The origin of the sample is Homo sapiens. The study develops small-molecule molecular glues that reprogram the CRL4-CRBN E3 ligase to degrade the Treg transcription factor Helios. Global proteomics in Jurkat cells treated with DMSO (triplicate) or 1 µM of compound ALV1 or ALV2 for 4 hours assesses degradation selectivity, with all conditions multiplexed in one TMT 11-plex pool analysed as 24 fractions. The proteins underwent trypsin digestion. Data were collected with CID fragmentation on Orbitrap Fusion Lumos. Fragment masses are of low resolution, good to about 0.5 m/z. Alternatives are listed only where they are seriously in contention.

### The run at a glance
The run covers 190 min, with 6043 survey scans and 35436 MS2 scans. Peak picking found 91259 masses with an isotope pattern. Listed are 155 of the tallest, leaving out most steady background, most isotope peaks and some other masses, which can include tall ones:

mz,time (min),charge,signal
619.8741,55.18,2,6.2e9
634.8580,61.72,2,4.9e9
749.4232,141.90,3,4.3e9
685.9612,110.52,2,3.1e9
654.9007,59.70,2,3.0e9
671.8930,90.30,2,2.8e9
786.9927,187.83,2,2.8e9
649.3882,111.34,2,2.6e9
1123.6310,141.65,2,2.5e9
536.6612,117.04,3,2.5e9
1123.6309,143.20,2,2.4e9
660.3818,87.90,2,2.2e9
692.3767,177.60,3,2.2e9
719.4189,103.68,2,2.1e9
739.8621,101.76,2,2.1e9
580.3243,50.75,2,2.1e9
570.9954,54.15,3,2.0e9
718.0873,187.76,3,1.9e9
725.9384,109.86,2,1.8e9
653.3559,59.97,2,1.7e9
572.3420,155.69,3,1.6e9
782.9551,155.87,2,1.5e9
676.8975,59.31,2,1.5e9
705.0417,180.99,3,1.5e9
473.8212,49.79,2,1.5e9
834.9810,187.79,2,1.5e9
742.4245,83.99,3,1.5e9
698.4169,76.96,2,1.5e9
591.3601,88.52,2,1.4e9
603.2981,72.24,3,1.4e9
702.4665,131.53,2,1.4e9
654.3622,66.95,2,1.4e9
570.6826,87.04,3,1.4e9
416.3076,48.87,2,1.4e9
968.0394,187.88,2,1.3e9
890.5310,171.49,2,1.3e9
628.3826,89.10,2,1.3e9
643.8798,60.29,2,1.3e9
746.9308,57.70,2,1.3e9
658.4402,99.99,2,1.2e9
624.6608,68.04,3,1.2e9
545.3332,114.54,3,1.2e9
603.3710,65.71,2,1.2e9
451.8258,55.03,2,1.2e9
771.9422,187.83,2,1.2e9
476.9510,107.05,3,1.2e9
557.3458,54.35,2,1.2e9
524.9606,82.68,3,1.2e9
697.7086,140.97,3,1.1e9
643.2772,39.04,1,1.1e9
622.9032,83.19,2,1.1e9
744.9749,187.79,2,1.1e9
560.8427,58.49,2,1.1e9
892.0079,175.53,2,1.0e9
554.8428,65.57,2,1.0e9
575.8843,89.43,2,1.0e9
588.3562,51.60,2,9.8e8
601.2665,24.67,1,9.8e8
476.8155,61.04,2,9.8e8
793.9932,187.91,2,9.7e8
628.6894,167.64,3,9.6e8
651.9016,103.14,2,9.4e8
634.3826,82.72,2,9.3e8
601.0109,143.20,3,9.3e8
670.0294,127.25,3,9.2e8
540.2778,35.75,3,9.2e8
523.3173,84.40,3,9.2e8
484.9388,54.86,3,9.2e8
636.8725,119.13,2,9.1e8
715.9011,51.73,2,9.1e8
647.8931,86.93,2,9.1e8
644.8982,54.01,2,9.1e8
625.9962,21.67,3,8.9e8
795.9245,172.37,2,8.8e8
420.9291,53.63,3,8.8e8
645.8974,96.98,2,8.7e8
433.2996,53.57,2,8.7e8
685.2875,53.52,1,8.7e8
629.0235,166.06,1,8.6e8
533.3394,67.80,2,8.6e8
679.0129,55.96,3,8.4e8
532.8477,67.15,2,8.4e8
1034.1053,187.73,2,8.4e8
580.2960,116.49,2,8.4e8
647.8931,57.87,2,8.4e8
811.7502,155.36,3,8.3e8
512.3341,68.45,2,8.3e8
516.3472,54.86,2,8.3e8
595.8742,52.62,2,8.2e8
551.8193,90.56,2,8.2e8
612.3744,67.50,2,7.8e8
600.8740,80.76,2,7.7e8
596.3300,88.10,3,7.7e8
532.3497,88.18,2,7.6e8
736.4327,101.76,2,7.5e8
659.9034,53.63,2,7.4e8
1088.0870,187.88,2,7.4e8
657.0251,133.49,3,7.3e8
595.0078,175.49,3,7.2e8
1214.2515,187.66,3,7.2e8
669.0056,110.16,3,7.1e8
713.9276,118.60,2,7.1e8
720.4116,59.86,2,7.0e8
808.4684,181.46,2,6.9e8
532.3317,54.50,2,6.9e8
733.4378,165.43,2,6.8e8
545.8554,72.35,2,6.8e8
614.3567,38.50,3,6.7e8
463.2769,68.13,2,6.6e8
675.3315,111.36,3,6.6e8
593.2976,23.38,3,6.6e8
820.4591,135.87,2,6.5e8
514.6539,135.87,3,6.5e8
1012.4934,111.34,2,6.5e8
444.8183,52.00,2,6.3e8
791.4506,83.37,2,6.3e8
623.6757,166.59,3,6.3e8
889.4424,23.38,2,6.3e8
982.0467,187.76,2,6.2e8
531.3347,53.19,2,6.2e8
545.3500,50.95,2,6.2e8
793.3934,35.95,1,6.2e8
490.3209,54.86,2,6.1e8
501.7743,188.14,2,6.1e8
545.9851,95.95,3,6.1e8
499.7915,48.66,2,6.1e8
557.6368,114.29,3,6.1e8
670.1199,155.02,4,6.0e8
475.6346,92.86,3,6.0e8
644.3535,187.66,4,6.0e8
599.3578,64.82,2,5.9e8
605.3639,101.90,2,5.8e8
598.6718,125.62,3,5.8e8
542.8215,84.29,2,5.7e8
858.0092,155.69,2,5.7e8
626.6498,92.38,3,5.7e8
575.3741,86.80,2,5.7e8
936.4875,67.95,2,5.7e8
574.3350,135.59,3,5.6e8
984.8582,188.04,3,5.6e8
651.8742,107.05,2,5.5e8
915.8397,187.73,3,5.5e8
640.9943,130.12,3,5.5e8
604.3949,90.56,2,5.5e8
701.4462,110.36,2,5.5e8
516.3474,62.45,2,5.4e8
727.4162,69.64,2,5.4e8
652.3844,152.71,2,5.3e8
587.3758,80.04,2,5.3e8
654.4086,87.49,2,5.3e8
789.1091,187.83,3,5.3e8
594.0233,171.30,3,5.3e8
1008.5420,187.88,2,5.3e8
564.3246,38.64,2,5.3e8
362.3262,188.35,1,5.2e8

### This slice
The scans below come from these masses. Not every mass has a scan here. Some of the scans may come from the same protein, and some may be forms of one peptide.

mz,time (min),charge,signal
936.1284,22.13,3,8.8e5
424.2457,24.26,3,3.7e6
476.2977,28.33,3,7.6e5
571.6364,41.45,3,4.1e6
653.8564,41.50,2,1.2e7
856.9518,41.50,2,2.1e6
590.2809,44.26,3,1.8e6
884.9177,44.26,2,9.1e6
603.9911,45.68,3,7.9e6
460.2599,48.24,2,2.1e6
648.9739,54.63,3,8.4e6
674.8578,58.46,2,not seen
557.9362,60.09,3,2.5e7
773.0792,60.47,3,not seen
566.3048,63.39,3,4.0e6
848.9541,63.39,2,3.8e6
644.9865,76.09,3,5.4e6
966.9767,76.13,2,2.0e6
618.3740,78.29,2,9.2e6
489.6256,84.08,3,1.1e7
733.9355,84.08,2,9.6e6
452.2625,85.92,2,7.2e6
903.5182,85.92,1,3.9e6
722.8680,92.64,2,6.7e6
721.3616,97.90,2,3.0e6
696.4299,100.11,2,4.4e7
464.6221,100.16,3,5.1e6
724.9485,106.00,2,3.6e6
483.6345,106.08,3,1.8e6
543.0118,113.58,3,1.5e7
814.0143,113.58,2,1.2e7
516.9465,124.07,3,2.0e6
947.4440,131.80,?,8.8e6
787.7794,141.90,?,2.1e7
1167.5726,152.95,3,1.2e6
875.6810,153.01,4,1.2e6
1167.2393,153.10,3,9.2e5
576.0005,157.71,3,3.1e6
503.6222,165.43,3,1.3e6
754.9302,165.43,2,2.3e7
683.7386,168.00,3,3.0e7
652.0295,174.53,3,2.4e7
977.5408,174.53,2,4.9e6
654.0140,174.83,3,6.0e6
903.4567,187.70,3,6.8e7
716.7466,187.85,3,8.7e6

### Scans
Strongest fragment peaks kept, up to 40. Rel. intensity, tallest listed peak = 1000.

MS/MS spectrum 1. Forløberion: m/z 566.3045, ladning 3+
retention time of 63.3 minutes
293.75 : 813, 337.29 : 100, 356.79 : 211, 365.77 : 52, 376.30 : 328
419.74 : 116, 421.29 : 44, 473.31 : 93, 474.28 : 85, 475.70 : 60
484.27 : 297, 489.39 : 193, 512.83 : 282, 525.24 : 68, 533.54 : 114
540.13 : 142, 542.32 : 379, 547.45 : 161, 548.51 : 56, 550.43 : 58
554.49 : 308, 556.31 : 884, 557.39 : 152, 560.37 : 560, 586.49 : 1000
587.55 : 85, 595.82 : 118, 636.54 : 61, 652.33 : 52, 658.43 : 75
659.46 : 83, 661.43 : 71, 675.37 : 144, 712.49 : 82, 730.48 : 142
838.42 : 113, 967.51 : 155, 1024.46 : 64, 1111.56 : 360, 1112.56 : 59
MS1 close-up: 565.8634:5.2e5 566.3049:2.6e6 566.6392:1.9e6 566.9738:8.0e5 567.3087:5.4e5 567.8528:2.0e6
Peak identities: y3(2+) (293.75); y4(2+) (337.29); y5-H2O(2+) (356.79); y5(2+) (365.77); y1 (376.30); b5(2+) (419.74); y6-H2O(2+) (421.29); b6(2+) (484.27); y2 (489.39); b7(2+) (512.83); b8-H2O(2+) (547.45); b8(2+) (556.31); parent-H2O(3+) (560.37); y3 (586.49); y3 M+1 (587.55); b9-H2O(2+) (595.82); b10-H2O(2+) (652.33); b4-NH3 (658.43); b4 (675.37); y5-H2O (712.49); y5 (730.48); b5 (838.42); b6 (967.51); b7 (1024.46); b8 (1111.56); b8 M+1 (1112.56)
Candidates: {"[TMT6plex]-EAMNYEGSPIK[TMT6plex]": "99%"}
Source protein: Nucleophosmin (NPM1, P06748)

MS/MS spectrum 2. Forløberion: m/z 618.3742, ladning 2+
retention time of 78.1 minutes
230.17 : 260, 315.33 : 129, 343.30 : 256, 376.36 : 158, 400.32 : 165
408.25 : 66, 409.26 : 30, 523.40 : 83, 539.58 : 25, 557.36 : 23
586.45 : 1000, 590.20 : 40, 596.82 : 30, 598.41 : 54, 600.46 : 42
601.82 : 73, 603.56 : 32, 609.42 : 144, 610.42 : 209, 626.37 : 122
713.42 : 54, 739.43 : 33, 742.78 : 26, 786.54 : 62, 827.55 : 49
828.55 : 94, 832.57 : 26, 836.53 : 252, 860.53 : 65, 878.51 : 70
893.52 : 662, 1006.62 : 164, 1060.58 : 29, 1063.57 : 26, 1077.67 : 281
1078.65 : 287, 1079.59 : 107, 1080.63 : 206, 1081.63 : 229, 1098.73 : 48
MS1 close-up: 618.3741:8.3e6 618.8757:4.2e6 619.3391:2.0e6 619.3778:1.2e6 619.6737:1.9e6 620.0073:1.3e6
Peak identities: a1 (315.33); b1 (343.30); y1 (376.36); b2 (400.32); y2 (523.40); a4 (598.41); parent-H2O(2+) (609.42); y3 (610.42); b4 (626.37); b5 (713.42); y4 (739.43); a6 (832.57); y5 (836.53); b6 (860.53); y6 (893.52)
Candidates: {"[TMT6plex]-LGPESFK[TMT6plex]": "99%"}
Source protein: Mannosyl-oligosaccharide 1,2-alpha-mannosidase IB (MAN1A2, O60476)

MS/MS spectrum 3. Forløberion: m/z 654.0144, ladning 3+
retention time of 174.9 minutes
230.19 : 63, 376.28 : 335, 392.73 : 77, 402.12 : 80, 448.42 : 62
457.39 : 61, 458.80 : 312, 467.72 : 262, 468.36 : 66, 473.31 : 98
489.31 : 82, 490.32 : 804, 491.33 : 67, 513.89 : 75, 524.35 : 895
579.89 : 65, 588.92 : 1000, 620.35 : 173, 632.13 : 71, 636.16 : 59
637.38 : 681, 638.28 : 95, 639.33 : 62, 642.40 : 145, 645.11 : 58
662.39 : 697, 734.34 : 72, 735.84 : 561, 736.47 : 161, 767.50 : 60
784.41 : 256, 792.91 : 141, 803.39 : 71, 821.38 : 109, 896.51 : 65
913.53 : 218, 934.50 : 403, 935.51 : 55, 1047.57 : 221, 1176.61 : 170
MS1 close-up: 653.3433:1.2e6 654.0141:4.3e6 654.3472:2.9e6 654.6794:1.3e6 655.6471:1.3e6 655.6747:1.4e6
Peak identities: y1 (376.28); y4(2+) (392.73); y5(2+) (457.39); b6-H2O(2+) (458.80); b6(2+) (467.72); y2-NH3 (473.31); y2 (490.32); y2 M+1 (491.33); y6(2+) (513.89); b7(2+) (524.35); b8-H2O(2+) (579.89); b8(2+) (588.92); y3-NH3 (620.35); y3 (637.38); y3 M+1 (638.28); b9(2+) (662.39); b4 (734.34); b10(2+) (735.84); y4-NH3 (767.50); y4 (784.41); b11(2+) (792.91); b5-H2O (803.39); b5 (821.38); y5-NH3 (896.51); y5 (913.53); b6 (934.50); b6 M+1 (935.51); b7 (1047.57); b8 (1176.61)
Candidates: {"[TMT6plex]-C[Carbamidomethyl]SEQSLIEFFNK[TMT6plex]": "99%"}
Source protein: Retinoblastoma-like protein 2 (RBL2, Q08999)

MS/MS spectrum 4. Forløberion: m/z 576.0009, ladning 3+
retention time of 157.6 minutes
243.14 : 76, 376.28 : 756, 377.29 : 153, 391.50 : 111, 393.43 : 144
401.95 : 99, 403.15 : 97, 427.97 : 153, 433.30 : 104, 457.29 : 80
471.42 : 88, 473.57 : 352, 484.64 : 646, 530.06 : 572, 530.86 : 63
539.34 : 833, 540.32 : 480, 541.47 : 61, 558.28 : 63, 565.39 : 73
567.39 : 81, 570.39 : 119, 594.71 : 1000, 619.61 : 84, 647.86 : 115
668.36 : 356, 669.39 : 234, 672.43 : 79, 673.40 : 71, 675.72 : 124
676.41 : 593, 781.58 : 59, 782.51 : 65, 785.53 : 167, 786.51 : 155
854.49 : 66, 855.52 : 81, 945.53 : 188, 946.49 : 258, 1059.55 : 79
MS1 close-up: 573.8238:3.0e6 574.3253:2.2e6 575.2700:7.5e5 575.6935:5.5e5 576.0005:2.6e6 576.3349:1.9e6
Peak identities: y1 (376.28); y1 M+1 (377.29); y4(2+) (391.50); b5(2+) (393.43); y5(2+) (471.42); b6(2+) (473.57); b7(2+) (530.06); y2 (539.34); parent-H2O(3+) (570.39); b8(2+) (594.71); y3 (668.36); b4 (672.43); b9(2+) (675.72); y4 (781.58); b5 (785.53); b6 (945.53)
Candidates: {"[TMT6plex]-LVTELC[Carbamidomethyl]LEYK[TMT6plex]": "99%"}
Source protein: Kinetochore-associated protein 1 (KNTC1, P50748)

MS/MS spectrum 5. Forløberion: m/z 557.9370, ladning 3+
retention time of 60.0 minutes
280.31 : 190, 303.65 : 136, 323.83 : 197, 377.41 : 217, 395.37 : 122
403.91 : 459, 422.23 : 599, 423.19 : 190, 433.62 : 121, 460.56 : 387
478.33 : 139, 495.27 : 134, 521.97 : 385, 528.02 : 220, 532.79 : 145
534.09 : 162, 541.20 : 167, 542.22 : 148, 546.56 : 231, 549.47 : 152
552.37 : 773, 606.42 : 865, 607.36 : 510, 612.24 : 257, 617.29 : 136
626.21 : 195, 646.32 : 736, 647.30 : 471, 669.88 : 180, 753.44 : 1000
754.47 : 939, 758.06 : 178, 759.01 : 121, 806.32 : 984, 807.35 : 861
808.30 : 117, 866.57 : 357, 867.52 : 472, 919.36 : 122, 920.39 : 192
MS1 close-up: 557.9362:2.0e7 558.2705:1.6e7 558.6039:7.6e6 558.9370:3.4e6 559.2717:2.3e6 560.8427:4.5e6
Peak identities: y4(2+) (280.31); y5(2+) (323.83); b4(2+) (377.41); y6(2+) (403.91); y3 (422.23); y3 M+1 (423.19); y7(2+) (460.56); b2 (478.33); y8(2+) (534.09); y4-H2O (541.20); b3 (606.42); b8(2+) (626.21); y5 (646.32); b4 (753.44); y6 (806.32); b5 (866.57); y7 (919.36)
Candidates: {"[TMT6plex]-TFQFLC[Carbamidomethyl]SHSC[Carbamidomethyl]R": "99%"}
Source protein: Gem-associated protein 4 (GEMIN4, P57678)

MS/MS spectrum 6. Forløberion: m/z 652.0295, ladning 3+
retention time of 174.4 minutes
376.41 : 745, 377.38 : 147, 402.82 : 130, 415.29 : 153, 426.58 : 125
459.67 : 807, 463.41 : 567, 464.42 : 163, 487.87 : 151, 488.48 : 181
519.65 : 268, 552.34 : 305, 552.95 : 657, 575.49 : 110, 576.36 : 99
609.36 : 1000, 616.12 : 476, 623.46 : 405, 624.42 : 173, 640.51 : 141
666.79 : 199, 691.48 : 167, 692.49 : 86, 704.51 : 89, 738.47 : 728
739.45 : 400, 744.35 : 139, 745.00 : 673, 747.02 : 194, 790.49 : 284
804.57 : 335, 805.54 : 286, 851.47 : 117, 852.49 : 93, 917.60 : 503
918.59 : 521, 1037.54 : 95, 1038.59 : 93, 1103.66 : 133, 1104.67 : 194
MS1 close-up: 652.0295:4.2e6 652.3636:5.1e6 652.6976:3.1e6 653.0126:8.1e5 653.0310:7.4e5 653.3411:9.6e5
Peak identities: y1 (376.41); y1 M+1 (377.38); b5(2+) (402.82); y5(2+) (426.58); b6(2+) (459.67); y2 (463.41); b7(2+) (487.87); y7(2+) (519.65); b8(2+) (552.34); y3 (623.46); y3 M+1 (624.42); b10(2+) (666.79); b4 (691.48); b4 M+1 (692.49); y4 (738.47); y4 M+1 (739.45); b5 (804.57); y5 (851.47); b6 (917.60); y7 (1037.54); b8 (1103.66)
Candidates: {"[TMT6plex]-AYNILIGELDC[Carbamidomethyl]SK[TMT6plex]": "99%"}
Source protein: Gametogenetin-binding protein 2 (GGNBP2, Q9H3C7)

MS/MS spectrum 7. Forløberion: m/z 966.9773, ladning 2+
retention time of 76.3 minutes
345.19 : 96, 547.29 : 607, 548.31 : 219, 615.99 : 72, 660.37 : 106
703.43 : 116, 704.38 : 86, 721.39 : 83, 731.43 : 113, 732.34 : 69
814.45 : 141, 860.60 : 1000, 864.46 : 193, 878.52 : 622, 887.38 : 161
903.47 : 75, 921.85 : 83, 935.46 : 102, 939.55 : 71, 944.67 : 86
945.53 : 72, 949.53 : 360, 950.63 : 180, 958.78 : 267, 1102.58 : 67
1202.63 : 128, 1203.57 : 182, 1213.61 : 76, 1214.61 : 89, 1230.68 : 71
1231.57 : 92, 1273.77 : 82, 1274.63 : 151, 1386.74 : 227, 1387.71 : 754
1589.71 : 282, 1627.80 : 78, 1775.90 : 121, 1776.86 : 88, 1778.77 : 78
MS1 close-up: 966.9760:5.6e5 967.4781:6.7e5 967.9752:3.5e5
Peak identities: b1 (345.19); b3 (547.29); b3 M+1 (548.31); b9(2+) (615.99); b4 (660.37); y5 or a5 (703.43); b11(2+) (721.39); b5 (731.43); b5 M+1 (732.34); b6-H2O (814.45); parent-NH3(2+) (958.78); y9 (1202.63); b9-NH3 (1213.61); b9 (1230.68); y10 (1273.77); y11 (1386.74)
Candidates: {"[TMT6plex]-DSDLATQNRPLWQC[Carbamidomethyl]": "85%"}
Source protein: Sister chromatid cohesion protein PDS5 homolog A (PDS5A, Q29RF7)

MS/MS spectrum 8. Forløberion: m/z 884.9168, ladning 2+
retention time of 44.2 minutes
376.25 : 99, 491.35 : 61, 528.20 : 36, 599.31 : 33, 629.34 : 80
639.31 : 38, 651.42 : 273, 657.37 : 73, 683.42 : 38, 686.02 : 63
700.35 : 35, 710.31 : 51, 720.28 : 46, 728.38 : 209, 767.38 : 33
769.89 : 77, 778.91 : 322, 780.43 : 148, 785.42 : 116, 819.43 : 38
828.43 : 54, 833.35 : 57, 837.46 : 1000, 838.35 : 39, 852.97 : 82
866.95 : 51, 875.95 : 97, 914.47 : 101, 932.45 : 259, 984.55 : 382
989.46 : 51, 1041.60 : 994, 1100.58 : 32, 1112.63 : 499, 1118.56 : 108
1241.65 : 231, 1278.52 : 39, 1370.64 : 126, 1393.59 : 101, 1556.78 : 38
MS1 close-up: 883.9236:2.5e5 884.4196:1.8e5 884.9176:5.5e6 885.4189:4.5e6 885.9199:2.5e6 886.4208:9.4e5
Peak identities: y1 (376.25); y2 (491.35); b5 (528.20); a6 (629.34); b6-H2O (639.31); y3 (651.42); b6 (657.37); y10(2+) (686.02); a7 (700.35); b7-H2O (710.31); b7 (728.38); b8-H2O (767.38); y12-H2O(2+) (769.89); y12(2+) (778.91); y4 (780.43); b8 (785.42); y13(2+) (828.43); y5 (837.46); y5 M+1 (838.35); parent-H2O(2+) (875.95); b9-H2O (914.47); b9 (932.45); y6 (984.55); b10 (989.46); y7 (1041.60); b11-H2O (1100.58); y8 (1112.63); b11 (1118.56); y9 (1241.65); b12 (1278.52); y10 (1370.64); b13 (1393.59); y12 (1556.78)
Candidates: {"LVGEEEAGFGEC[Carbamidomethyl]DK[TMT6plex]": "99%"}
Source protein: Endonuclease domain-containing 1 protein (ENDOD1, O94919)

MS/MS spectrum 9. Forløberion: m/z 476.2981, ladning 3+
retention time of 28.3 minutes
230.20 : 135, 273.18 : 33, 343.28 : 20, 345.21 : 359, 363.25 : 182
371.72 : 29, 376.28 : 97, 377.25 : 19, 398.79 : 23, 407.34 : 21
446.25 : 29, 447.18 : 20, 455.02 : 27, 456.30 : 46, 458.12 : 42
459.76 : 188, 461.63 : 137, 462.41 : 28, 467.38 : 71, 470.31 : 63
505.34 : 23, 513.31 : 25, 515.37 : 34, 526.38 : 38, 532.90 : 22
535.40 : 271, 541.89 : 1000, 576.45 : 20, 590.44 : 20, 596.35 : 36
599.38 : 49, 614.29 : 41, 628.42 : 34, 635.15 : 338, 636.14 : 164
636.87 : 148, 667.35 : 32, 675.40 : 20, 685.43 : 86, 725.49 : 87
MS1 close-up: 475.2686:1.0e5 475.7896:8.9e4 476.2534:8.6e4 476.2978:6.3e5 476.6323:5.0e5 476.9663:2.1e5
Peak identities: b5(2+) (343.28); b1 (345.21); y4(2+) (371.72); y1 (376.28); y1 M+1 (377.25); y5(2+) (407.34); b3 (513.31); y2-NH3 (515.37); b8(2+) (526.38); y8(2+) (541.89); b4-H2O (596.35); b4 (614.29); y3-NH3 (628.42); b5 (685.43); y4-NH3 (725.49)
Candidates: {"[TMT6plex]-DPATAPLRK[TMT6plex]": "99%"}
Source protein: Dual specificity tyrosine-phosphorylation-regulated kinase 1A (DYRK1A, Q13627)

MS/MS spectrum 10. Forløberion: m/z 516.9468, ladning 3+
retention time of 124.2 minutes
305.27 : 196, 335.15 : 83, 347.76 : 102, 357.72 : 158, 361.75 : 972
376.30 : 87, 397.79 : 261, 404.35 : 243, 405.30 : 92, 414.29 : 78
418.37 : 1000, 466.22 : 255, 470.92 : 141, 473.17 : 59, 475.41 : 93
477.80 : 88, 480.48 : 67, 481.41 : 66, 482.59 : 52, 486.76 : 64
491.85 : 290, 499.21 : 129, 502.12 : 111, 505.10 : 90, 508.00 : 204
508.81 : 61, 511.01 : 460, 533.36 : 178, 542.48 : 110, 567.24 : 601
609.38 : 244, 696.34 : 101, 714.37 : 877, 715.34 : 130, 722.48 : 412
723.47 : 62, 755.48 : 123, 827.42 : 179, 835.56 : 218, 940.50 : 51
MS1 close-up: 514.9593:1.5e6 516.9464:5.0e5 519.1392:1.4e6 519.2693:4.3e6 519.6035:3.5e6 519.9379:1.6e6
Peak identities: b3(2+) (305.27); y2 (335.15); y5(2+) (357.72); b4(2+) (361.75); y6(2+) (414.29); b5(2+) (418.37); y3 (466.22); y7(2+) (470.92); b2 (480.48); b6(2+) (491.85); parent-H2O(3+) (511.01); b7-H2O(2+) (533.36); b7(2+) (542.48); y4 (567.24); b3 (609.38); y5-H2O (696.34); y5 (714.37); y5 M+1 (715.34); b4 (722.48); b4 M+1 (723.47); y6 (827.42); b5 (835.56); y7 (940.50)
Candidates: {"[TMT6plex]-HLEILFTMC[Carbamidomethyl]R": "99%"}
Source protein: Importin-8 (IPO8, O15397)

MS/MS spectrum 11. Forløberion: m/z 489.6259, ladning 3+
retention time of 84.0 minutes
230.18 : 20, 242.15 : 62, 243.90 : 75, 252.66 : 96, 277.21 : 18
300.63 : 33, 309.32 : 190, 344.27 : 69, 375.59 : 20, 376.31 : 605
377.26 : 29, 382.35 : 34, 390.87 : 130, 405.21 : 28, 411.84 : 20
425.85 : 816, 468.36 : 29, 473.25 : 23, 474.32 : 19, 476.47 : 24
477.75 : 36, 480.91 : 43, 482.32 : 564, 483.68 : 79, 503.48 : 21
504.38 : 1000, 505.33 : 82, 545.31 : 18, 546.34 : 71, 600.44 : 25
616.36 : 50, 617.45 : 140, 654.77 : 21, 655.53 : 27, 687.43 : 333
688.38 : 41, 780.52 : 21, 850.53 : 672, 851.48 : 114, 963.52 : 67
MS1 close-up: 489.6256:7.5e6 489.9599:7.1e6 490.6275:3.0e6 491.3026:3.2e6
Peak identities: y2(2+) (252.66); b5(2+) (344.27); y1 (376.31); y1 M+1 (377.26); y4(2+) (390.87); b6(2+) (425.85); b7-H2O(2+) (473.25); b7(2+) (482.32); parent-H2O(3+) (483.68); y2 (504.38); y2 M+1 (505.33); b3 (545.31); b8(2+) (546.34); y3-NH3 (600.44); b4 (616.36); y3 (617.45); b5 (687.43); b5 M+1 (688.38); y4 (780.52); b6 (850.53); b7 (963.52)
Candidates: {"[TMT6plex]-SEVAAYLQK[TMT6plex]": "90%"}

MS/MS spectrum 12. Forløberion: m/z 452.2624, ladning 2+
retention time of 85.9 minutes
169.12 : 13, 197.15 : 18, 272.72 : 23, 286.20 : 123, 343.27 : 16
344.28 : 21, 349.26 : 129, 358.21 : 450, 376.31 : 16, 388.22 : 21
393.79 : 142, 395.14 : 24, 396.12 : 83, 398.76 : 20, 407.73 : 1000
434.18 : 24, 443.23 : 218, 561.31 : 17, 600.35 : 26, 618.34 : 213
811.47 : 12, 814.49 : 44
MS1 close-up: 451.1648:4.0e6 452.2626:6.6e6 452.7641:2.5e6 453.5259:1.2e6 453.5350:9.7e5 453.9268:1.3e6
Peak identities: y3 (286.20); b1 (343.27); parent-H2O(2+) (443.23); y6 (561.31); b4-H2O (600.35); b4 (618.34); b6 (814.49)
Candidates: {"[TMT6plex]-LMGSPVA": "98%"}
Source protein: Serine/Arginine-related protein 53 (RSRC1, Q96IZ7)

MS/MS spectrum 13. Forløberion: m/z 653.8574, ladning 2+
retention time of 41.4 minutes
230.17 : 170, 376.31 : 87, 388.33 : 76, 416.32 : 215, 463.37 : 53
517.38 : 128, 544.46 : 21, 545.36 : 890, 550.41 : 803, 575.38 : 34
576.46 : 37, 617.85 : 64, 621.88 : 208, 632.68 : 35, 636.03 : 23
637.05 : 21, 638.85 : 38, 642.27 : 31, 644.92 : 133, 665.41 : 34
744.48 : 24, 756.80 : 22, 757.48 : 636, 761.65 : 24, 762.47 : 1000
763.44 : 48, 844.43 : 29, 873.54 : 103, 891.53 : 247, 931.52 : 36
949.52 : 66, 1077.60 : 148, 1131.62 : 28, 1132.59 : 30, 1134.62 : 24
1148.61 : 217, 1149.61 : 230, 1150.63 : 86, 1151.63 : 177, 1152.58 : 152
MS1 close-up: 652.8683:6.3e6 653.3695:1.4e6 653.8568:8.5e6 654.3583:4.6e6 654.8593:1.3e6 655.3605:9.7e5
Peak identities: y1 (376.31); a1 (388.33); b1 (416.32); y2 (463.37); a2 (517.38); b2 (545.36); y3 (550.41); b3 (642.27); parent-H2O(2+) (644.92); y4 (665.41); y5-H2O (744.48); b4 (757.48); y5 (762.47); y5 M+1 (763.44); b5 (844.43); y6-H2O (873.54); y6 (891.53); b6 (931.52)
Candidates: {"[TMT6plex]-WEPDSSK[TMT6plex]": "99%"}
Source protein: Kinetochore-associated protein 1 (KNTC1, P50748)

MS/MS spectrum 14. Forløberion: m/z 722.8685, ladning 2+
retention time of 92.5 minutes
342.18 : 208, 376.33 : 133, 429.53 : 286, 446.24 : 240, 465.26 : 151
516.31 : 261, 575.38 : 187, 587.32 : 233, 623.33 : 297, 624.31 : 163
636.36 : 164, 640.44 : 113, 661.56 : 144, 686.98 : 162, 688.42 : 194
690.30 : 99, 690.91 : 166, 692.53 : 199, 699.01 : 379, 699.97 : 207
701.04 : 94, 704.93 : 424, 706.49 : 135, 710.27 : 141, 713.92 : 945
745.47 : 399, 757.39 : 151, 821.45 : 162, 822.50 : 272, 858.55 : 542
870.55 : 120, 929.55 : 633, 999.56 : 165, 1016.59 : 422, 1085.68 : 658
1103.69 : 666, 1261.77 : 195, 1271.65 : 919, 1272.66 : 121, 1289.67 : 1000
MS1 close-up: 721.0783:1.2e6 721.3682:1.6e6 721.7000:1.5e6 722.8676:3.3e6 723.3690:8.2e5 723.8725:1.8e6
Peak identities: y2 (342.18); b2 (446.24); y4 (516.31); b3 (575.38); y5 (587.32); b4 (688.42); parent-H2O(2+) (713.92); b5 (745.47); y7 (757.39); b6 (858.55); y8 (870.55); b7 (929.55); y9 (999.56); b8 (1016.59); b9-H2O (1085.68); b9 (1103.69); a10 (1261.77); b10-H2O (1271.65); b10-H2O M+1 (1272.66); b10 (1289.67)
Candidates: {"[TMT6plex]-TDELGLASSWH": "99%"}
Source protein: Kinetochore-associated protein 1 (KNTC1, P50748)

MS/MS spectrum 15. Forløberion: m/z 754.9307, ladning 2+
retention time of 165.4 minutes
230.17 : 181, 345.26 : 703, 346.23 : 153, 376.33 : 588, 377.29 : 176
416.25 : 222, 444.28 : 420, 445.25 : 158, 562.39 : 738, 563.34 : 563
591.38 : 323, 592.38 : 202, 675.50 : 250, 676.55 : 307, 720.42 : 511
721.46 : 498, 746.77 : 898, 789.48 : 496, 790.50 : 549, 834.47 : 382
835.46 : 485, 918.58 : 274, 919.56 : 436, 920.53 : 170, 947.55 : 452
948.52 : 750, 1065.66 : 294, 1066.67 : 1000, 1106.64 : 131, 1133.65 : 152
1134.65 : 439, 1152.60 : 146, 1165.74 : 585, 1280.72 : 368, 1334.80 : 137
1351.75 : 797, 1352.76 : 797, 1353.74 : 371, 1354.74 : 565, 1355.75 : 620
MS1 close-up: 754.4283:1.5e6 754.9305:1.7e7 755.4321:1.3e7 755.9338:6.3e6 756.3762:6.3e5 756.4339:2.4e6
Peak identities: b1 (345.26); y1 (376.33); y1 M+1 (377.29); a2 (416.25); b2 (444.28); b2 M+1 (445.25); y2 (562.39); b3 (591.38); y3 (675.50); b4 (720.42); parent-NH3(2+) (746.77); y4 (789.48); b5 (834.47); y5 (918.58); b6 (947.55); y6 (1065.66); b7 (1133.65)
Candidates: {"[TMT6plex]-DVFENLWK[TMT6plex]": "99%"}
Source protein: Kinetochore-associated protein 1 (KNTC1, P50748)

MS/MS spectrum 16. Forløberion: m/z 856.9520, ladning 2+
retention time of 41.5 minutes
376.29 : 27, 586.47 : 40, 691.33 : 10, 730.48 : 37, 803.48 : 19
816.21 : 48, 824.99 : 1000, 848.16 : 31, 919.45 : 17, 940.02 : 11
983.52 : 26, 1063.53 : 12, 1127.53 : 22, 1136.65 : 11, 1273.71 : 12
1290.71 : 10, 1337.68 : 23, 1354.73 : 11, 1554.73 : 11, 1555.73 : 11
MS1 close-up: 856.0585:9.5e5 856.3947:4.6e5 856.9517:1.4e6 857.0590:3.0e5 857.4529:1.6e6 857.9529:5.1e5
Relative to scan 1, this peptide measures about 16.00 Da heavier. Recurring here: that scan's y1, y3 and y5. Moved by the same mass: that scan's b4 to 691.33, b6 to 983.52, b8 to 1127.53.
Peak identities: y1 (376.29); y3 (586.47); b4 (691.33); y5 (730.48); parent-H2O(2+) (848.16); b6 (983.52); b8 (1127.53); y8 (1136.65); y10 (1354.73)
Candidates: {"[TMT6plex]-EAM[Oxidation]NYEGSPIK[TMT6plex]": "90%"}
Source protein: Nucleophosmin (NPM1, P06748)

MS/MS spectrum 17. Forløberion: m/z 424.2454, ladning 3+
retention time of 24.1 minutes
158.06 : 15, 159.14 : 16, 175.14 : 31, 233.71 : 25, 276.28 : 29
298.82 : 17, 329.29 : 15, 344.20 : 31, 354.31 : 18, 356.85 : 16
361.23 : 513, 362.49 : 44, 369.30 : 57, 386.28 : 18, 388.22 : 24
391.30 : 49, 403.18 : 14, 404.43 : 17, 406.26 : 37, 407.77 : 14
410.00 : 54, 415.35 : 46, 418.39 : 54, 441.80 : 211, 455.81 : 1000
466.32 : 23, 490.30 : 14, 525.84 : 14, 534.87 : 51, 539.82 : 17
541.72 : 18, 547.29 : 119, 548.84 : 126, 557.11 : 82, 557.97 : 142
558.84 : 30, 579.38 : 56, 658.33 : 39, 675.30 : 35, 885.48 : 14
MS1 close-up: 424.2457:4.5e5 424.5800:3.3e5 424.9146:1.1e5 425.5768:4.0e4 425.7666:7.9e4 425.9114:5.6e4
Peak identities: y1 (175.14); y2-NH3 (344.20); y2 (361.23); b5(2+) (391.30); parent-H2O(3+) (418.39); b6(2+) (455.81); b2-NH3 (466.32); y4 (547.29); b7(2+) (548.84); b3-NH3 (579.38); y5-NH3 (658.33); y5 (675.30); y7 (885.48)
Candidates: {"[TMT6plex]-RPLQGEWR": "99%"}
Source protein: RNA-binding protein 12B (RBM12B, Q8IXT5)

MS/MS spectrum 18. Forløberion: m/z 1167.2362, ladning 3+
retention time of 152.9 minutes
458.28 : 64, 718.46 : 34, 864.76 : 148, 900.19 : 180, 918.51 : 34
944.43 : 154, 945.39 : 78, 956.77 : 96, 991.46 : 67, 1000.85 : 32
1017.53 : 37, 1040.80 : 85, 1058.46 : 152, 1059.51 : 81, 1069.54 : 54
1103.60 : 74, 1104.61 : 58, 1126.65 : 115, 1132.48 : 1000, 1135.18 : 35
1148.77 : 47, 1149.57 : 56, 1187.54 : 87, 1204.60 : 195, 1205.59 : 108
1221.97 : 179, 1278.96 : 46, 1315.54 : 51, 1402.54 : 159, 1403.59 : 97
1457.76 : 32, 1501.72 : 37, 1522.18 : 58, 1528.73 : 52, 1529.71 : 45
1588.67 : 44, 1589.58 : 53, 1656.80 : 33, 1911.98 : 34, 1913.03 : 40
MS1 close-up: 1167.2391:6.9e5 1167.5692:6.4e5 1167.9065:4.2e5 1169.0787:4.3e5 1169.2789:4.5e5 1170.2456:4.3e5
Peak identities: y4 (458.28); y6 (718.46); b16(2+) (864.76); b17(2+) (900.19); b8 (918.51); y8 (944.43); y8 M+1 (945.39); b18(2+) (956.77); b20-H2O(2+) (1040.80); y9 (1058.46); y9 M+1 (1059.51); b10 (1103.60); b10 M+1 (1104.61); y10 (1187.54); b11 (1204.60); b11 M+1 (1205.59); b23(2+) (1221.97); b24(2+) (1278.96); y11 (1315.54); y12 (1402.54); y12 M+1 (1403.59); y13 (1501.72); b14 (1528.73); b14 M+1 (1529.71); y14 (1588.67); b15 (1656.80); b18 (1911.98); b18 M+1 (1913.03)
Candidates: {"[TMT6plex]-GFGGAGELGQTPQVQAALSVSQENPEMEGPER": "90%"}
Source protein: Golgi membrane protein 1 (GOLM1, Q8NBJ4)

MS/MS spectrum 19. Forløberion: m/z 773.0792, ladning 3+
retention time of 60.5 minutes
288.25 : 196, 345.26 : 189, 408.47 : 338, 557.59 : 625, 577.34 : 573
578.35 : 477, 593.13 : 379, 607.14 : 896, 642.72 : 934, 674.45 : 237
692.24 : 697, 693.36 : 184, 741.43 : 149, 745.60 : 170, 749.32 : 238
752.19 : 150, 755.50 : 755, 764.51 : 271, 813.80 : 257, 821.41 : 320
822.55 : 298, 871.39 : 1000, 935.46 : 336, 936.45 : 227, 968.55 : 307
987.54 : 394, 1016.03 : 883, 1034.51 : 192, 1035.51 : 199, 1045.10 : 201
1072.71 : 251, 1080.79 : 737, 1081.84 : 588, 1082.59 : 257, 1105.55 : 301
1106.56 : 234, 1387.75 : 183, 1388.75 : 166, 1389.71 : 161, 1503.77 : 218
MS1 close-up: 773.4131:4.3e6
Peak identities: y2 (288.25); b1 (345.26); b3(2+) (408.47); b6(2+) (557.59); y4 (577.34); b7(2+) (607.14); b8(2+) (642.72); b9(2+) or y5 (692.24); b10(2+) (749.32); y13(2+) (752.19); b11(2+) (813.80); y6 (821.41); b12(2+) (871.39); y7 (935.46); y7 M+1 (936.45); y8 (1034.51); y9 (1105.55); y9 M+1 (1106.56)
Candidates: {"[TMT6plex]-DLK[TMT6plex]PSNVAVNEDC[Carbamidomethyl]ELR": "99%"}
Source protein: Mitogen-activated protein kinase 11 (MAPK11, Q15759)

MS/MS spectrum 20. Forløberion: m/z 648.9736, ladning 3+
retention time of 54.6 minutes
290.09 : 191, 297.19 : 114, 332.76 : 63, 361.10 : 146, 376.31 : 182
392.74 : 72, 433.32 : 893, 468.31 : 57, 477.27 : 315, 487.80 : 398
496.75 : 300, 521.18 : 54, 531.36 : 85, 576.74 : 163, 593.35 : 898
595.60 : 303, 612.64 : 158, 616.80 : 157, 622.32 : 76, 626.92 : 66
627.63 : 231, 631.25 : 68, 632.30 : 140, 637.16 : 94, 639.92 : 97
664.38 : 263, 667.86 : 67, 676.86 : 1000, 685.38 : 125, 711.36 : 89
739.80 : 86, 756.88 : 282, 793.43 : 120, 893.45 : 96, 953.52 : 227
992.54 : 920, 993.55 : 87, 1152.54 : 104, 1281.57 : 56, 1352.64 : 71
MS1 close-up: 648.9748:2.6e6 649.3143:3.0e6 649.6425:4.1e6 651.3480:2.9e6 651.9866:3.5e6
Peak identities: y3(2+) (297.19); y4(2+) (332.76); y1 (376.31); y2 (433.32); y6-H2O(2+) (468.31); y6(2+) (477.27); b6-H2O(2+) (487.80); b6(2+) (496.75); b7(2+) (576.74); y3 (593.35); b3 or b8-H2O(2+) (632.30); y4 (664.38); b9-H2O(2+) (667.86); b9(2+) (676.86); b10(2+) (756.88); y5 (793.43); b5 (893.45); y6 (953.52); b6 (992.54); b6 M+1 (993.55); b7 (1152.54); b8 (1281.57); b9 (1352.64)
Candidates: {"[TMT6plex]-C[Carbamidomethyl]LEC[Carbamidomethyl]TVC[Carbamidomethyl]EAC[Carbamidomethyl]GK[TMT6plex]": "99%"}
Source protein: Histone-lysine N-methyltransferase 2C (KMT2C, Q8NEZ4)

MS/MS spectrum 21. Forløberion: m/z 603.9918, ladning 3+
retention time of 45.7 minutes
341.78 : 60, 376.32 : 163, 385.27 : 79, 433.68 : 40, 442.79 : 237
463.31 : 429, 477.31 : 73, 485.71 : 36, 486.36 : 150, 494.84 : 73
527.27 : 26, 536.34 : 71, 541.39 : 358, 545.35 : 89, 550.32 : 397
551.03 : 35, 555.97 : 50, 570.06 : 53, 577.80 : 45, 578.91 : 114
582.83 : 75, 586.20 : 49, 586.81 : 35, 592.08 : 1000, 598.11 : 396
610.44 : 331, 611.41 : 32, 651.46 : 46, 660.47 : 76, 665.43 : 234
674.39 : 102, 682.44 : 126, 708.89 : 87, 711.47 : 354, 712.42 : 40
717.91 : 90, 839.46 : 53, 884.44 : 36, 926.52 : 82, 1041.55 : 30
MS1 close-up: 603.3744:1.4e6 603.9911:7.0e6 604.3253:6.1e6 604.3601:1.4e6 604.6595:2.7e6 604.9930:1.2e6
Peak identities: b4(2+) (341.78); y1 (376.32); b5(2+) (385.27); b6(2+) (442.79); y2 (463.31); b7-H2O(2+) (477.31); b7(2+) (486.36); b3-H2O (527.27); b8-H2O(2+) (541.39); b3 (545.35); b8(2+) (550.32); y8-H2O(2+) (555.97); b9-H2O(2+) (592.08); parent-H2O(3+) (598.11); y3 (610.44); y3 M+1 (611.41); b10-H2O(2+) or b4-NH3 (665.43); b10(2+) (674.39); b4 (682.44); b11-H2O(2+) (708.89); y4 (711.47); y4 M+1 (712.42); b11(2+) (717.91); y5 (839.46); b6 (884.44); y6 (926.52); y7 (1041.55)
Candidates: {"[TMT6plex]-IAMHSDSQTFSK[TMT6plex]": "99%"}
Source protein: Calpain-7 (CAPN7, Q9Y6W3)

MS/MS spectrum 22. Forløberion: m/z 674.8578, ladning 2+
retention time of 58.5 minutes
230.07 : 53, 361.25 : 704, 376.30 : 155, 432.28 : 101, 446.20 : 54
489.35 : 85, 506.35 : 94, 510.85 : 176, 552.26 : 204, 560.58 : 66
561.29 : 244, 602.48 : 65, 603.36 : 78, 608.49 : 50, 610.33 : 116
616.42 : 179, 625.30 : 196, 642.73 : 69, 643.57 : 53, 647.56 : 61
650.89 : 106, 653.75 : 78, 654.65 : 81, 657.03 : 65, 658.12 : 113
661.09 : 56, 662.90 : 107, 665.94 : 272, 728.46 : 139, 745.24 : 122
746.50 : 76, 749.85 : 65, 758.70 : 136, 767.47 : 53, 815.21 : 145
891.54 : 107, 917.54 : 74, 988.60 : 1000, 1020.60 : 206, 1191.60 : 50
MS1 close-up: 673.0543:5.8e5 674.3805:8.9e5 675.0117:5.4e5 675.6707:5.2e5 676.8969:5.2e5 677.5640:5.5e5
Peak identities: -
Candidates: not identified

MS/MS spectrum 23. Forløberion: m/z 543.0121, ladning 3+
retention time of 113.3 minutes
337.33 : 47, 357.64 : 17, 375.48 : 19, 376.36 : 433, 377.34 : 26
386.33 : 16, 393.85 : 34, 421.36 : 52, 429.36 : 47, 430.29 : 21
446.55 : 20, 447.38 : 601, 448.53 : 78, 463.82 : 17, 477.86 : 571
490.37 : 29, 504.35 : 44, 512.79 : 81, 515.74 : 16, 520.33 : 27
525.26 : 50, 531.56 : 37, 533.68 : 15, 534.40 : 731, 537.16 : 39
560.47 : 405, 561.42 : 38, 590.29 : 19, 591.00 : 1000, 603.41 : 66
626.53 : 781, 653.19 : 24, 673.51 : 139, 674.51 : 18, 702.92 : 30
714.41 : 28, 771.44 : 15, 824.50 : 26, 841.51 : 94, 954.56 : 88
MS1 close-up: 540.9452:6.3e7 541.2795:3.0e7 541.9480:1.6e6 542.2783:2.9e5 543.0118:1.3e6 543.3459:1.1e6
Peak identities: y4(2+) (337.33); y1 (376.36); y1 M+1 (377.34); y5(2+) (393.85); b6(2+) (421.36); y2-H2O (429.36); y2 (447.38); y2 M+1 (448.53); b7(2+) (477.86); b8(2+) (534.40); y3 (560.47); y3 M+1 (561.42); b9(2+) (591.00); b10(2+) (626.53); y4 (673.51); y4 M+1 (674.51); b6-NH3 (824.50); b6 (841.51); b7 (954.56)
Candidates: {"[TMT6plex]-TVPEGQIILAK[TMT6plex]": "99%"}
Source protein: Kinetochore-associated protein 1 (KNTC1, P50748)

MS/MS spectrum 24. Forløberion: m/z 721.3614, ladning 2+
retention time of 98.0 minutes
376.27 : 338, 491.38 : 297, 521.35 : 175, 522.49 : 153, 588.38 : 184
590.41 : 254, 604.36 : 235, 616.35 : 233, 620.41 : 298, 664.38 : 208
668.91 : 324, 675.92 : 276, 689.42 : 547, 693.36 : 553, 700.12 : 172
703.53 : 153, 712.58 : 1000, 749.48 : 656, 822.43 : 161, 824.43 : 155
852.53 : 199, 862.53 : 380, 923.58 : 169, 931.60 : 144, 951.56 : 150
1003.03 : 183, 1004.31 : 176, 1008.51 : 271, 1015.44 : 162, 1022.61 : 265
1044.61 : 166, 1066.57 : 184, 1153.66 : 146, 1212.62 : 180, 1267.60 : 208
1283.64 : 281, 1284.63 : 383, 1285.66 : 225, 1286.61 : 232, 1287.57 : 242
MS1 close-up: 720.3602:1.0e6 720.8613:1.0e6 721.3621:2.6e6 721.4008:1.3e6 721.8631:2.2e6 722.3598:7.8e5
Peak identities: b3 (521.35); b4 (620.41); y5 (693.36); parent-H2O(2+) (712.58); b5 (749.48); y6 (822.43); b6 (862.53); y8 (1008.51); b7 (1022.61); b8 (1153.66); b9 (1267.60)
Candidates: {"[TMT6plex]-GFSVELC[Carbamidomethyl]MNR": "99%"}
Source protein: Leucine-rich repeat-containing protein 42 (LRRC42, Q9Y546)

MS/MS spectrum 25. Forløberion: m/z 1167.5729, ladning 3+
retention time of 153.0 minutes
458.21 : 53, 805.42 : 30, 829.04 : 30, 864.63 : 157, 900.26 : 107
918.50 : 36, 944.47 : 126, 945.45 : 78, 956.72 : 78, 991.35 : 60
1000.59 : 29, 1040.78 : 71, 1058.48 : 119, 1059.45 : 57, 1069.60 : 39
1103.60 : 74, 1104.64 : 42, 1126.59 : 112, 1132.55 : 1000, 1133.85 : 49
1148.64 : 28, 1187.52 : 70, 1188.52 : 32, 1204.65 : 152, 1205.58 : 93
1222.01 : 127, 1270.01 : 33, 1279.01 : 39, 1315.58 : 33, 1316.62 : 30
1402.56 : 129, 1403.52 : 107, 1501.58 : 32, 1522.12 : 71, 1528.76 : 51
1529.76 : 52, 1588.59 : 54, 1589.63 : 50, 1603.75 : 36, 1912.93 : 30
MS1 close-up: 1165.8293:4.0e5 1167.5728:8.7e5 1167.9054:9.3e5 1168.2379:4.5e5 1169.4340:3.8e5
Peak identities: y4 (458.21); b7 (805.42); b15(2+) (829.04); b16(2+) (864.63); b17(2+) (900.26); b8 (918.50); y8 (944.47); y8 M+1 (945.45); b18(2+) (956.72); b20-H2O(2+) (1040.78); y9 (1058.48); y9 M+1 (1059.45); b10 (1103.60); b10 M+1 (1104.64); y10 (1187.52); y10 M+1 (1188.52); b11 (1204.65); b11 M+1 (1205.58); b23(2+) (1222.01); y11 (1315.58); y11 M+1 (1316.62); y12 (1402.56); y12 M+1 (1403.52); y13 (1501.58); b14 (1528.76); b14 M+1 (1529.76); y14 (1588.59); y14 M+1 (1589.63)
Candidates: {"[TMT6plex]-GFGGAGELGQTPQVQAALSVSQENPEMEGPER isolated at M+1": "85%"}
Source protein: Golgi membrane protein 1 (GOLM1, Q8NBJ4)

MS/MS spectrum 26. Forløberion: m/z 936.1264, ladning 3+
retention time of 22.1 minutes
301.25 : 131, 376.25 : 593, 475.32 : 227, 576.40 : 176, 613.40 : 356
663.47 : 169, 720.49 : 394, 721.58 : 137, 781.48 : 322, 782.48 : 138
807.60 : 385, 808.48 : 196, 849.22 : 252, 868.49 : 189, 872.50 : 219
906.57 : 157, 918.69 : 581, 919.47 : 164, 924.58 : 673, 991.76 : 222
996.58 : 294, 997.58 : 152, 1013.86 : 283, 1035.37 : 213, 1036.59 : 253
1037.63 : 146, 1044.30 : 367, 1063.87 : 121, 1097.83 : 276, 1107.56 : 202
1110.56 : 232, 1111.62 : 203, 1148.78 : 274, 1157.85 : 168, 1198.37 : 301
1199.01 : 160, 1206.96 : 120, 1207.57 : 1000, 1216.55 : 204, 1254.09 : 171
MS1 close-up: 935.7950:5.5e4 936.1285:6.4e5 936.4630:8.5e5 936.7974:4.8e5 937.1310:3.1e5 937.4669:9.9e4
Peak identities: b1 (301.25); y1 (376.25); y2 (475.32); y3 (576.40); b4 (613.40); y4 (663.47); y5 (720.49); y5 M+1 (721.58); b6 (781.48); b6 M+1 (782.48); y6 (807.60); y6 M+1 (808.48); y15(2+) (849.22); b7 (868.49); b19-H2O(2+) (991.76); b9 (996.58); b9 M+1 (997.58); y19(2+) (1013.86); y8 (1036.59); y8 M+1 (1037.63); b20(2+) (1044.30); y21(2+) (1097.83); b10 (1110.56); b10 M+1 (1111.62); b24(2+) (1216.55); y24(2+) (1254.09)
Candidates: {"[TMT6plex]-APNTPASGANGD[Dehydrated]GSM[Oxidation]SQTQSGSTVK[TMT6plex]": "40%", "[TMT6plex]-APNTPASGANGDGS[Dehydrated]M[Oxidation]SQTQSGSTVK[TMT6plex]": "20%", "[TMT6plex]-APNTPASGANGDGSM[Oxidation]S[Dehydrated]QTQSGSTVK[TMT6plex]": "20%"}
The site of the modification is ambiguous.
Source protein: Protease 1 (P15636, Achromobacter lyticus), a common contaminant

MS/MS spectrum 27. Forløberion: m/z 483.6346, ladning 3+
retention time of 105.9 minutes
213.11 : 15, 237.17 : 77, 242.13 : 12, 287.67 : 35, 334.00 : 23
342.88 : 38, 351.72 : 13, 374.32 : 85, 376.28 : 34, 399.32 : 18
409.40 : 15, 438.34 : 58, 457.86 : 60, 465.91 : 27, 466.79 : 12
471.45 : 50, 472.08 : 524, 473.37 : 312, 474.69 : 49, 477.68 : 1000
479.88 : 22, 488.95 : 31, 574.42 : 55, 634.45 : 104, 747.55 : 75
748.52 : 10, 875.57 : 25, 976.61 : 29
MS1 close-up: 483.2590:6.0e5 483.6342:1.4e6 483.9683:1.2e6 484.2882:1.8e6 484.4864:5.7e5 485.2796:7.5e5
Peak identities: y2(2+) (237.17); y3(2+) (287.67); y4-H2O(2+) (342.88); b2 (374.32); y1 (376.28); b6(2+) (438.34); y2 (473.37); parent-H2O(3+) (477.68); b7-H2O(2+) (479.88); b7(2+) (488.95); y3 (574.42); b4 (634.45); b5 (747.55); b5 M+1 (748.52); b6 (875.57); b7 (976.61)
Candidates: {"[TMT6plex]-GSLFLQTPK[TMT6plex]": "99%"}
Source protein: L-lactate dehydrogenase B chain (LDHB, P07195)

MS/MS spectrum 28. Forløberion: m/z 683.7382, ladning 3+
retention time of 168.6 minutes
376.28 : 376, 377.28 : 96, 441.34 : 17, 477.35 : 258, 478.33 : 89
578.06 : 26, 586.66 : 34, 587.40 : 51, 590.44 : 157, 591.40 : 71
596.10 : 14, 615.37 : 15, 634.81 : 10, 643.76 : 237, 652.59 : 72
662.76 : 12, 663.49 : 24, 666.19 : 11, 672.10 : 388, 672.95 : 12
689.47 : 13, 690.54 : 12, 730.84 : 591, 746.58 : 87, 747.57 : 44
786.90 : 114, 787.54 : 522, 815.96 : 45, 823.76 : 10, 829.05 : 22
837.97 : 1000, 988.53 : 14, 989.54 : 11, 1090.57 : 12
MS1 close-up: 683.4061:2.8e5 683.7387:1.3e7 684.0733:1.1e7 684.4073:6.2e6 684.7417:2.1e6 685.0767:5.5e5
Peak identities: y1 (376.28); y1 M+1 (377.28); b2 (441.34); y2 (477.35); y2 M+1 (478.33); y3 (590.44); y3 M+1 (591.40); b4 (615.37); b10-H2O(2+) or b10-NH3(2+) (643.76); b10(2+) (652.59); b11-H2O(2+) (672.10); y4 (689.47); b12(2+) (730.84); y5 (746.58); y5 M+1 (747.57); b13(2+) (786.90); b7 (988.53); b7 M+1 (989.54)
Candidates: {"[TMT6plex]-NPSSPLYTTLGVITK[TMT6plex]": "99%"}
Source protein: Ribosome biogenesis protein NSA2 homolog (NSA2, O95478)

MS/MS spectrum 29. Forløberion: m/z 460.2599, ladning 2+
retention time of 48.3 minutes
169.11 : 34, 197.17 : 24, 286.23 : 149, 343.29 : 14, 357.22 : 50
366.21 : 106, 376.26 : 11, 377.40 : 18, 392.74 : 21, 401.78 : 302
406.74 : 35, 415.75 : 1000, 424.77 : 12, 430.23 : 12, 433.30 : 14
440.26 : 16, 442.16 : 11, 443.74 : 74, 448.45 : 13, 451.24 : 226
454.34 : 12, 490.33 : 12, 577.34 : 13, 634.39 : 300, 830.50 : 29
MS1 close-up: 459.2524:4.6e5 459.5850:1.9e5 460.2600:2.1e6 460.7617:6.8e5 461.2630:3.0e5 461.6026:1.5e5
Compared with scan 12, this peptide measures about 16.00 Da heavier. Shared peaks include that scan's b1 and y3. Moved by the same mass: that scan's b4 to 634.39, b6 to 830.50.
Peak identities: y3 (286.23); b1 (343.29); parent-H2O(2+) (451.24); b2 (490.33); b4 (634.39); b6 (830.50)
Candidates: {"[TMT6plex]-LM[Oxidation]GSPVA": "98%"}
Source protein: Serine/Arginine-related protein 53 (RSRC1, Q96IZ7)

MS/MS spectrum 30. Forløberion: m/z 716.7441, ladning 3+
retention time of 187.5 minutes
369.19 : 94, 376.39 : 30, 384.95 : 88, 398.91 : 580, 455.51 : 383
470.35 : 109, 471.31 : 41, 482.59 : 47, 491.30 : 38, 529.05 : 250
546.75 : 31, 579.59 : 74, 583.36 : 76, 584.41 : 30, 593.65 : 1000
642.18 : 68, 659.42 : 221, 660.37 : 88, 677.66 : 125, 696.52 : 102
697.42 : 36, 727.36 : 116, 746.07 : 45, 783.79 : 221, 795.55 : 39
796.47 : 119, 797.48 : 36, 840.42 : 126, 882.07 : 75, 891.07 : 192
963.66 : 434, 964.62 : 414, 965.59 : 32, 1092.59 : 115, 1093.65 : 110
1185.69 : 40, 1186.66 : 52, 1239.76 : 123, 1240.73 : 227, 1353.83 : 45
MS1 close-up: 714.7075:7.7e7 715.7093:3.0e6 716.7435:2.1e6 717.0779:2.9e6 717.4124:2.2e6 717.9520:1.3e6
Peak identities: y3 (369.19); b5(2+) (398.91); b6(2+) (455.51); y4 (470.35); y4 M+1 (471.31); y9(2+) (482.59); b2 (491.30); b7(2+) (529.05); y10(2+) (546.75); y5 (583.36); b8(2+) (593.65); b9(2+) (642.18); b4 (659.42); b4 M+1 (660.37); b10(2+) (677.66); y6 (696.52); y6 M+1 (697.42); b11(2+) (727.36); b12(2+) (783.79); y7 (795.55); b5 (796.47); b5 M+1 (797.48); b13(2+) (840.42); y9 (963.66); y10 (1092.59); b8 (1185.69); y11 (1239.76); b10 (1353.83)
Candidates: {"[TMT6plex]-NFPAHIFEPAVLLTPPR": "99%"}
Source protein: Spindle and centriole-associated protein 1 (SPICE1, Q8N0Z3)

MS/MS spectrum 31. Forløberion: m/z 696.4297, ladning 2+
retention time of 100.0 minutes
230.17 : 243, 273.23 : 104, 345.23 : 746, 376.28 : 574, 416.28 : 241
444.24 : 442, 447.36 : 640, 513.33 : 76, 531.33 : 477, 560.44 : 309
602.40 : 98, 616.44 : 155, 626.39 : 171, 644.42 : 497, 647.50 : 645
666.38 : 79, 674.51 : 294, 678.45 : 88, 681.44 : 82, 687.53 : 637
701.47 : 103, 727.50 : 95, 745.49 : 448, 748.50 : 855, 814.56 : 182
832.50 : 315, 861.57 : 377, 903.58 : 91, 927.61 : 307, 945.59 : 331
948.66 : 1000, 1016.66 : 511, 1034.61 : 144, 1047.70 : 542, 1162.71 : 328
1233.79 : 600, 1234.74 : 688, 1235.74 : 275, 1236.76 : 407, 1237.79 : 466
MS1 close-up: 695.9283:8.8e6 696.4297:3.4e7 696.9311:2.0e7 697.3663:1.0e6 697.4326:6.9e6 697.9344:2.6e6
Peak identities: b1 (345.23); y1 (376.28); a2 (416.28); b2 (444.24); y2 (447.36); b3-H2O (513.33); b3 (531.33); y3 (560.44); a4 (616.44); b4-H2O (626.39); b4 (644.42); y4 (647.50); parent-H2O(2+) (687.53); b5-H2O (727.50); b5 (745.49); y5 (748.50); b6-H2O (814.56); b6 (832.50); y6 (861.57); b7-H2O (927.61); b7 (945.59); y7 (948.66); b8 (1016.66); y8 (1047.70)
Candidates: {"[TMT6plex]-DVSLTSLAK[TMT6plex]": "99%"}
Source protein: Gem-associated protein 4 (GEMIN4, P57678)

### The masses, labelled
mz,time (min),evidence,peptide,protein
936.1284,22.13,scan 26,[TMT6plex]-APNTPASGANGD[Dehydrated]GSM[Oxidation]SQTQSGSTVK[TMT6plex] (site uncertain),"Protease 1 (P15636) of Achromobacter lyticus, a contaminant"
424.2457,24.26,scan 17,[TMT6plex]-RPLQGEWR,RBM12B
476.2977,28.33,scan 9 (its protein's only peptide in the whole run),[TMT6plex]-DPATAPLRK[TMT6plex],DYRK1A (rests on one peptide)
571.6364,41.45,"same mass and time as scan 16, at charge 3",[TMT6plex]-EAM[Oxidation]NYEGSPIK[TMT6plex],NPM1
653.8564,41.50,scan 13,[TMT6plex]-WEPDSSK[TMT6plex],KNTC1
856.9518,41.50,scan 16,[TMT6plex]-EAM[Oxidation]NYEGSPIK[TMT6plex],NPM1
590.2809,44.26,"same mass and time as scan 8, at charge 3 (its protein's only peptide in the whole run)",LVGEEEAGFGEC[Carbamidomethyl]DK[TMT6plex],ENDOD1 (rests on one peptide)
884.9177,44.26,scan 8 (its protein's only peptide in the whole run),LVGEEEAGFGEC[Carbamidomethyl]DK[TMT6plex],ENDOD1 (rests on one peptide)
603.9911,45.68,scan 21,[TMT6plex]-IAMHSDSQTFSK[TMT6plex],CAPN7
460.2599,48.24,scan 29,[TMT6plex]-LM[Oxidation]GSPVA,RSRC1
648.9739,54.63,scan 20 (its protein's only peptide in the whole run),[TMT6plex]-C[Carbamidomethyl]LEC[Carbamidomethyl]TVC[Carbamidomethyl]EAC[Carbamidomethyl]GK[TMT6plex],KMT2C (rests on one peptide)
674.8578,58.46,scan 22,no label,-
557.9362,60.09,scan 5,[TMT6plex]-TFQFLC[Carbamidomethyl]SHSC[Carbamidomethyl]R,GEMIN4
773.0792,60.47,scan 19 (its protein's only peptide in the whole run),[TMT6plex]-DLK[TMT6plex]PSNVAVNEDC[Carbamidomethyl]ELR,MAPK11 (rests on one peptide)
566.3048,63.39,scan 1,[TMT6plex]-EAMNYEGSPIK[TMT6plex],NPM1
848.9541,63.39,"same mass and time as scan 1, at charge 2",[TMT6plex]-EAMNYEGSPIK[TMT6plex],NPM1
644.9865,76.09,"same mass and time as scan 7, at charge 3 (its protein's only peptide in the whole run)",[TMT6plex]-DSDLATQNRPLWQC[Carbamidomethyl],PDS5A (rests on one peptide)
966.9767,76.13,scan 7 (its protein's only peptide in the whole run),[TMT6plex]-DSDLATQNRPLWQC[Carbamidomethyl],PDS5A (rests on one peptide)
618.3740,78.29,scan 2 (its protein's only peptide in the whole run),[TMT6plex]-LGPESFK[TMT6plex],MAN1A2 (rests on one peptide)
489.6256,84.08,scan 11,[TMT6plex]-SEVAAYLQK[TMT6plex],-
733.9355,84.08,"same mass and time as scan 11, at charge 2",[TMT6plex]-SEVAAYLQK[TMT6plex],-
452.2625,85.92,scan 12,[TMT6plex]-LMGSPVA,RSRC1
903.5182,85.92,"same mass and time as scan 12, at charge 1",[TMT6plex]-LMGSPVA,RSRC1
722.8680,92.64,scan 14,[TMT6plex]-TDELGLASSWH,KNTC1
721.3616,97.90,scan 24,[TMT6plex]-GFSVELC[Carbamidomethyl]MNR,LRRC42
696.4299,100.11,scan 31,[TMT6plex]-DVSLTSLAK[TMT6plex],GEMIN4
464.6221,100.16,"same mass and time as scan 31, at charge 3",[TMT6plex]-DVSLTSLAK[TMT6plex],GEMIN4
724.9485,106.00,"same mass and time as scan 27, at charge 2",[TMT6plex]-GSLFLQTPK[TMT6plex],LDHB
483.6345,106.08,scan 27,[TMT6plex]-GSLFLQTPK[TMT6plex],LDHB
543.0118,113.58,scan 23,[TMT6plex]-TVPEGQIILAK[TMT6plex],KNTC1
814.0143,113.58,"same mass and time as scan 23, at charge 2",[TMT6plex]-TVPEGQIILAK[TMT6plex],KNTC1
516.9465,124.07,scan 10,[TMT6plex]-HLEILFTMC[Carbamidomethyl]R,IPO8
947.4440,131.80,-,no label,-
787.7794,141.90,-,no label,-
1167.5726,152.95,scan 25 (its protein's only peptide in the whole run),[TMT6plex]-GFGGAGELGQTPQVQAALSVSQENPEMEGPER isolated at M+1,GOLM1 (rests on one peptide)
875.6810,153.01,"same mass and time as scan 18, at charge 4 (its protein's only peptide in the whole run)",[TMT6plex]-GFGGAGELGQTPQVQAALSVSQENPEMEGPER,GOLM1 (rests on one peptide)
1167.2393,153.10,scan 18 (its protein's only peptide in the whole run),[TMT6plex]-GFGGAGELGQTPQVQAALSVSQENPEMEGPER,GOLM1 (rests on one peptide)
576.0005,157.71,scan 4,[TMT6plex]-LVTELC[Carbamidomethyl]LEYK[TMT6plex],KNTC1
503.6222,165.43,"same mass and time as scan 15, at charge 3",[TMT6plex]-DVFENLWK[TMT6plex],KNTC1
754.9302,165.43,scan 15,[TMT6plex]-DVFENLWK[TMT6plex],KNTC1
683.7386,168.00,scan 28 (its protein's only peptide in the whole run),[TMT6plex]-NPSSPLYTTLGVITK[TMT6plex],NSA2 (rests on one peptide)
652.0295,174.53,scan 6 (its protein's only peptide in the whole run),[TMT6plex]-AYNILIGELDC[Carbamidomethyl]SK[TMT6plex],GGNBP2 (rests on one peptide)
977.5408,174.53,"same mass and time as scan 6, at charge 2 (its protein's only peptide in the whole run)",[TMT6plex]-AYNILIGELDC[Carbamidomethyl]SK[TMT6plex],GGNBP2 (rests on one peptide)
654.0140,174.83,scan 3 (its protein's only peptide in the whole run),[TMT6plex]-C[Carbamidomethyl]SEQSLIEFFNK[TMT6plex],RBL2 (rests on one peptide)
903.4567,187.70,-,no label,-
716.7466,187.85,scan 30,[TMT6plex]-NFPAHIFEPAVLLTPPR,SPICE1

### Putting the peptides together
- Scans 4, 13, 14, 15 and 23: 5 peptides of Kinetochore-associated protein 1 (KNTC1, P50748). These scans cover residues 233-239, 615-625, 659-669, 1356-1363 and 1963-1972 of its 2209 residues.
- Scans 5 and 31: 2 peptides of Gem-associated protein 4 (GEMIN4, P57678). These scans cover residues 299-307 and 918-928 of its 1058 residues.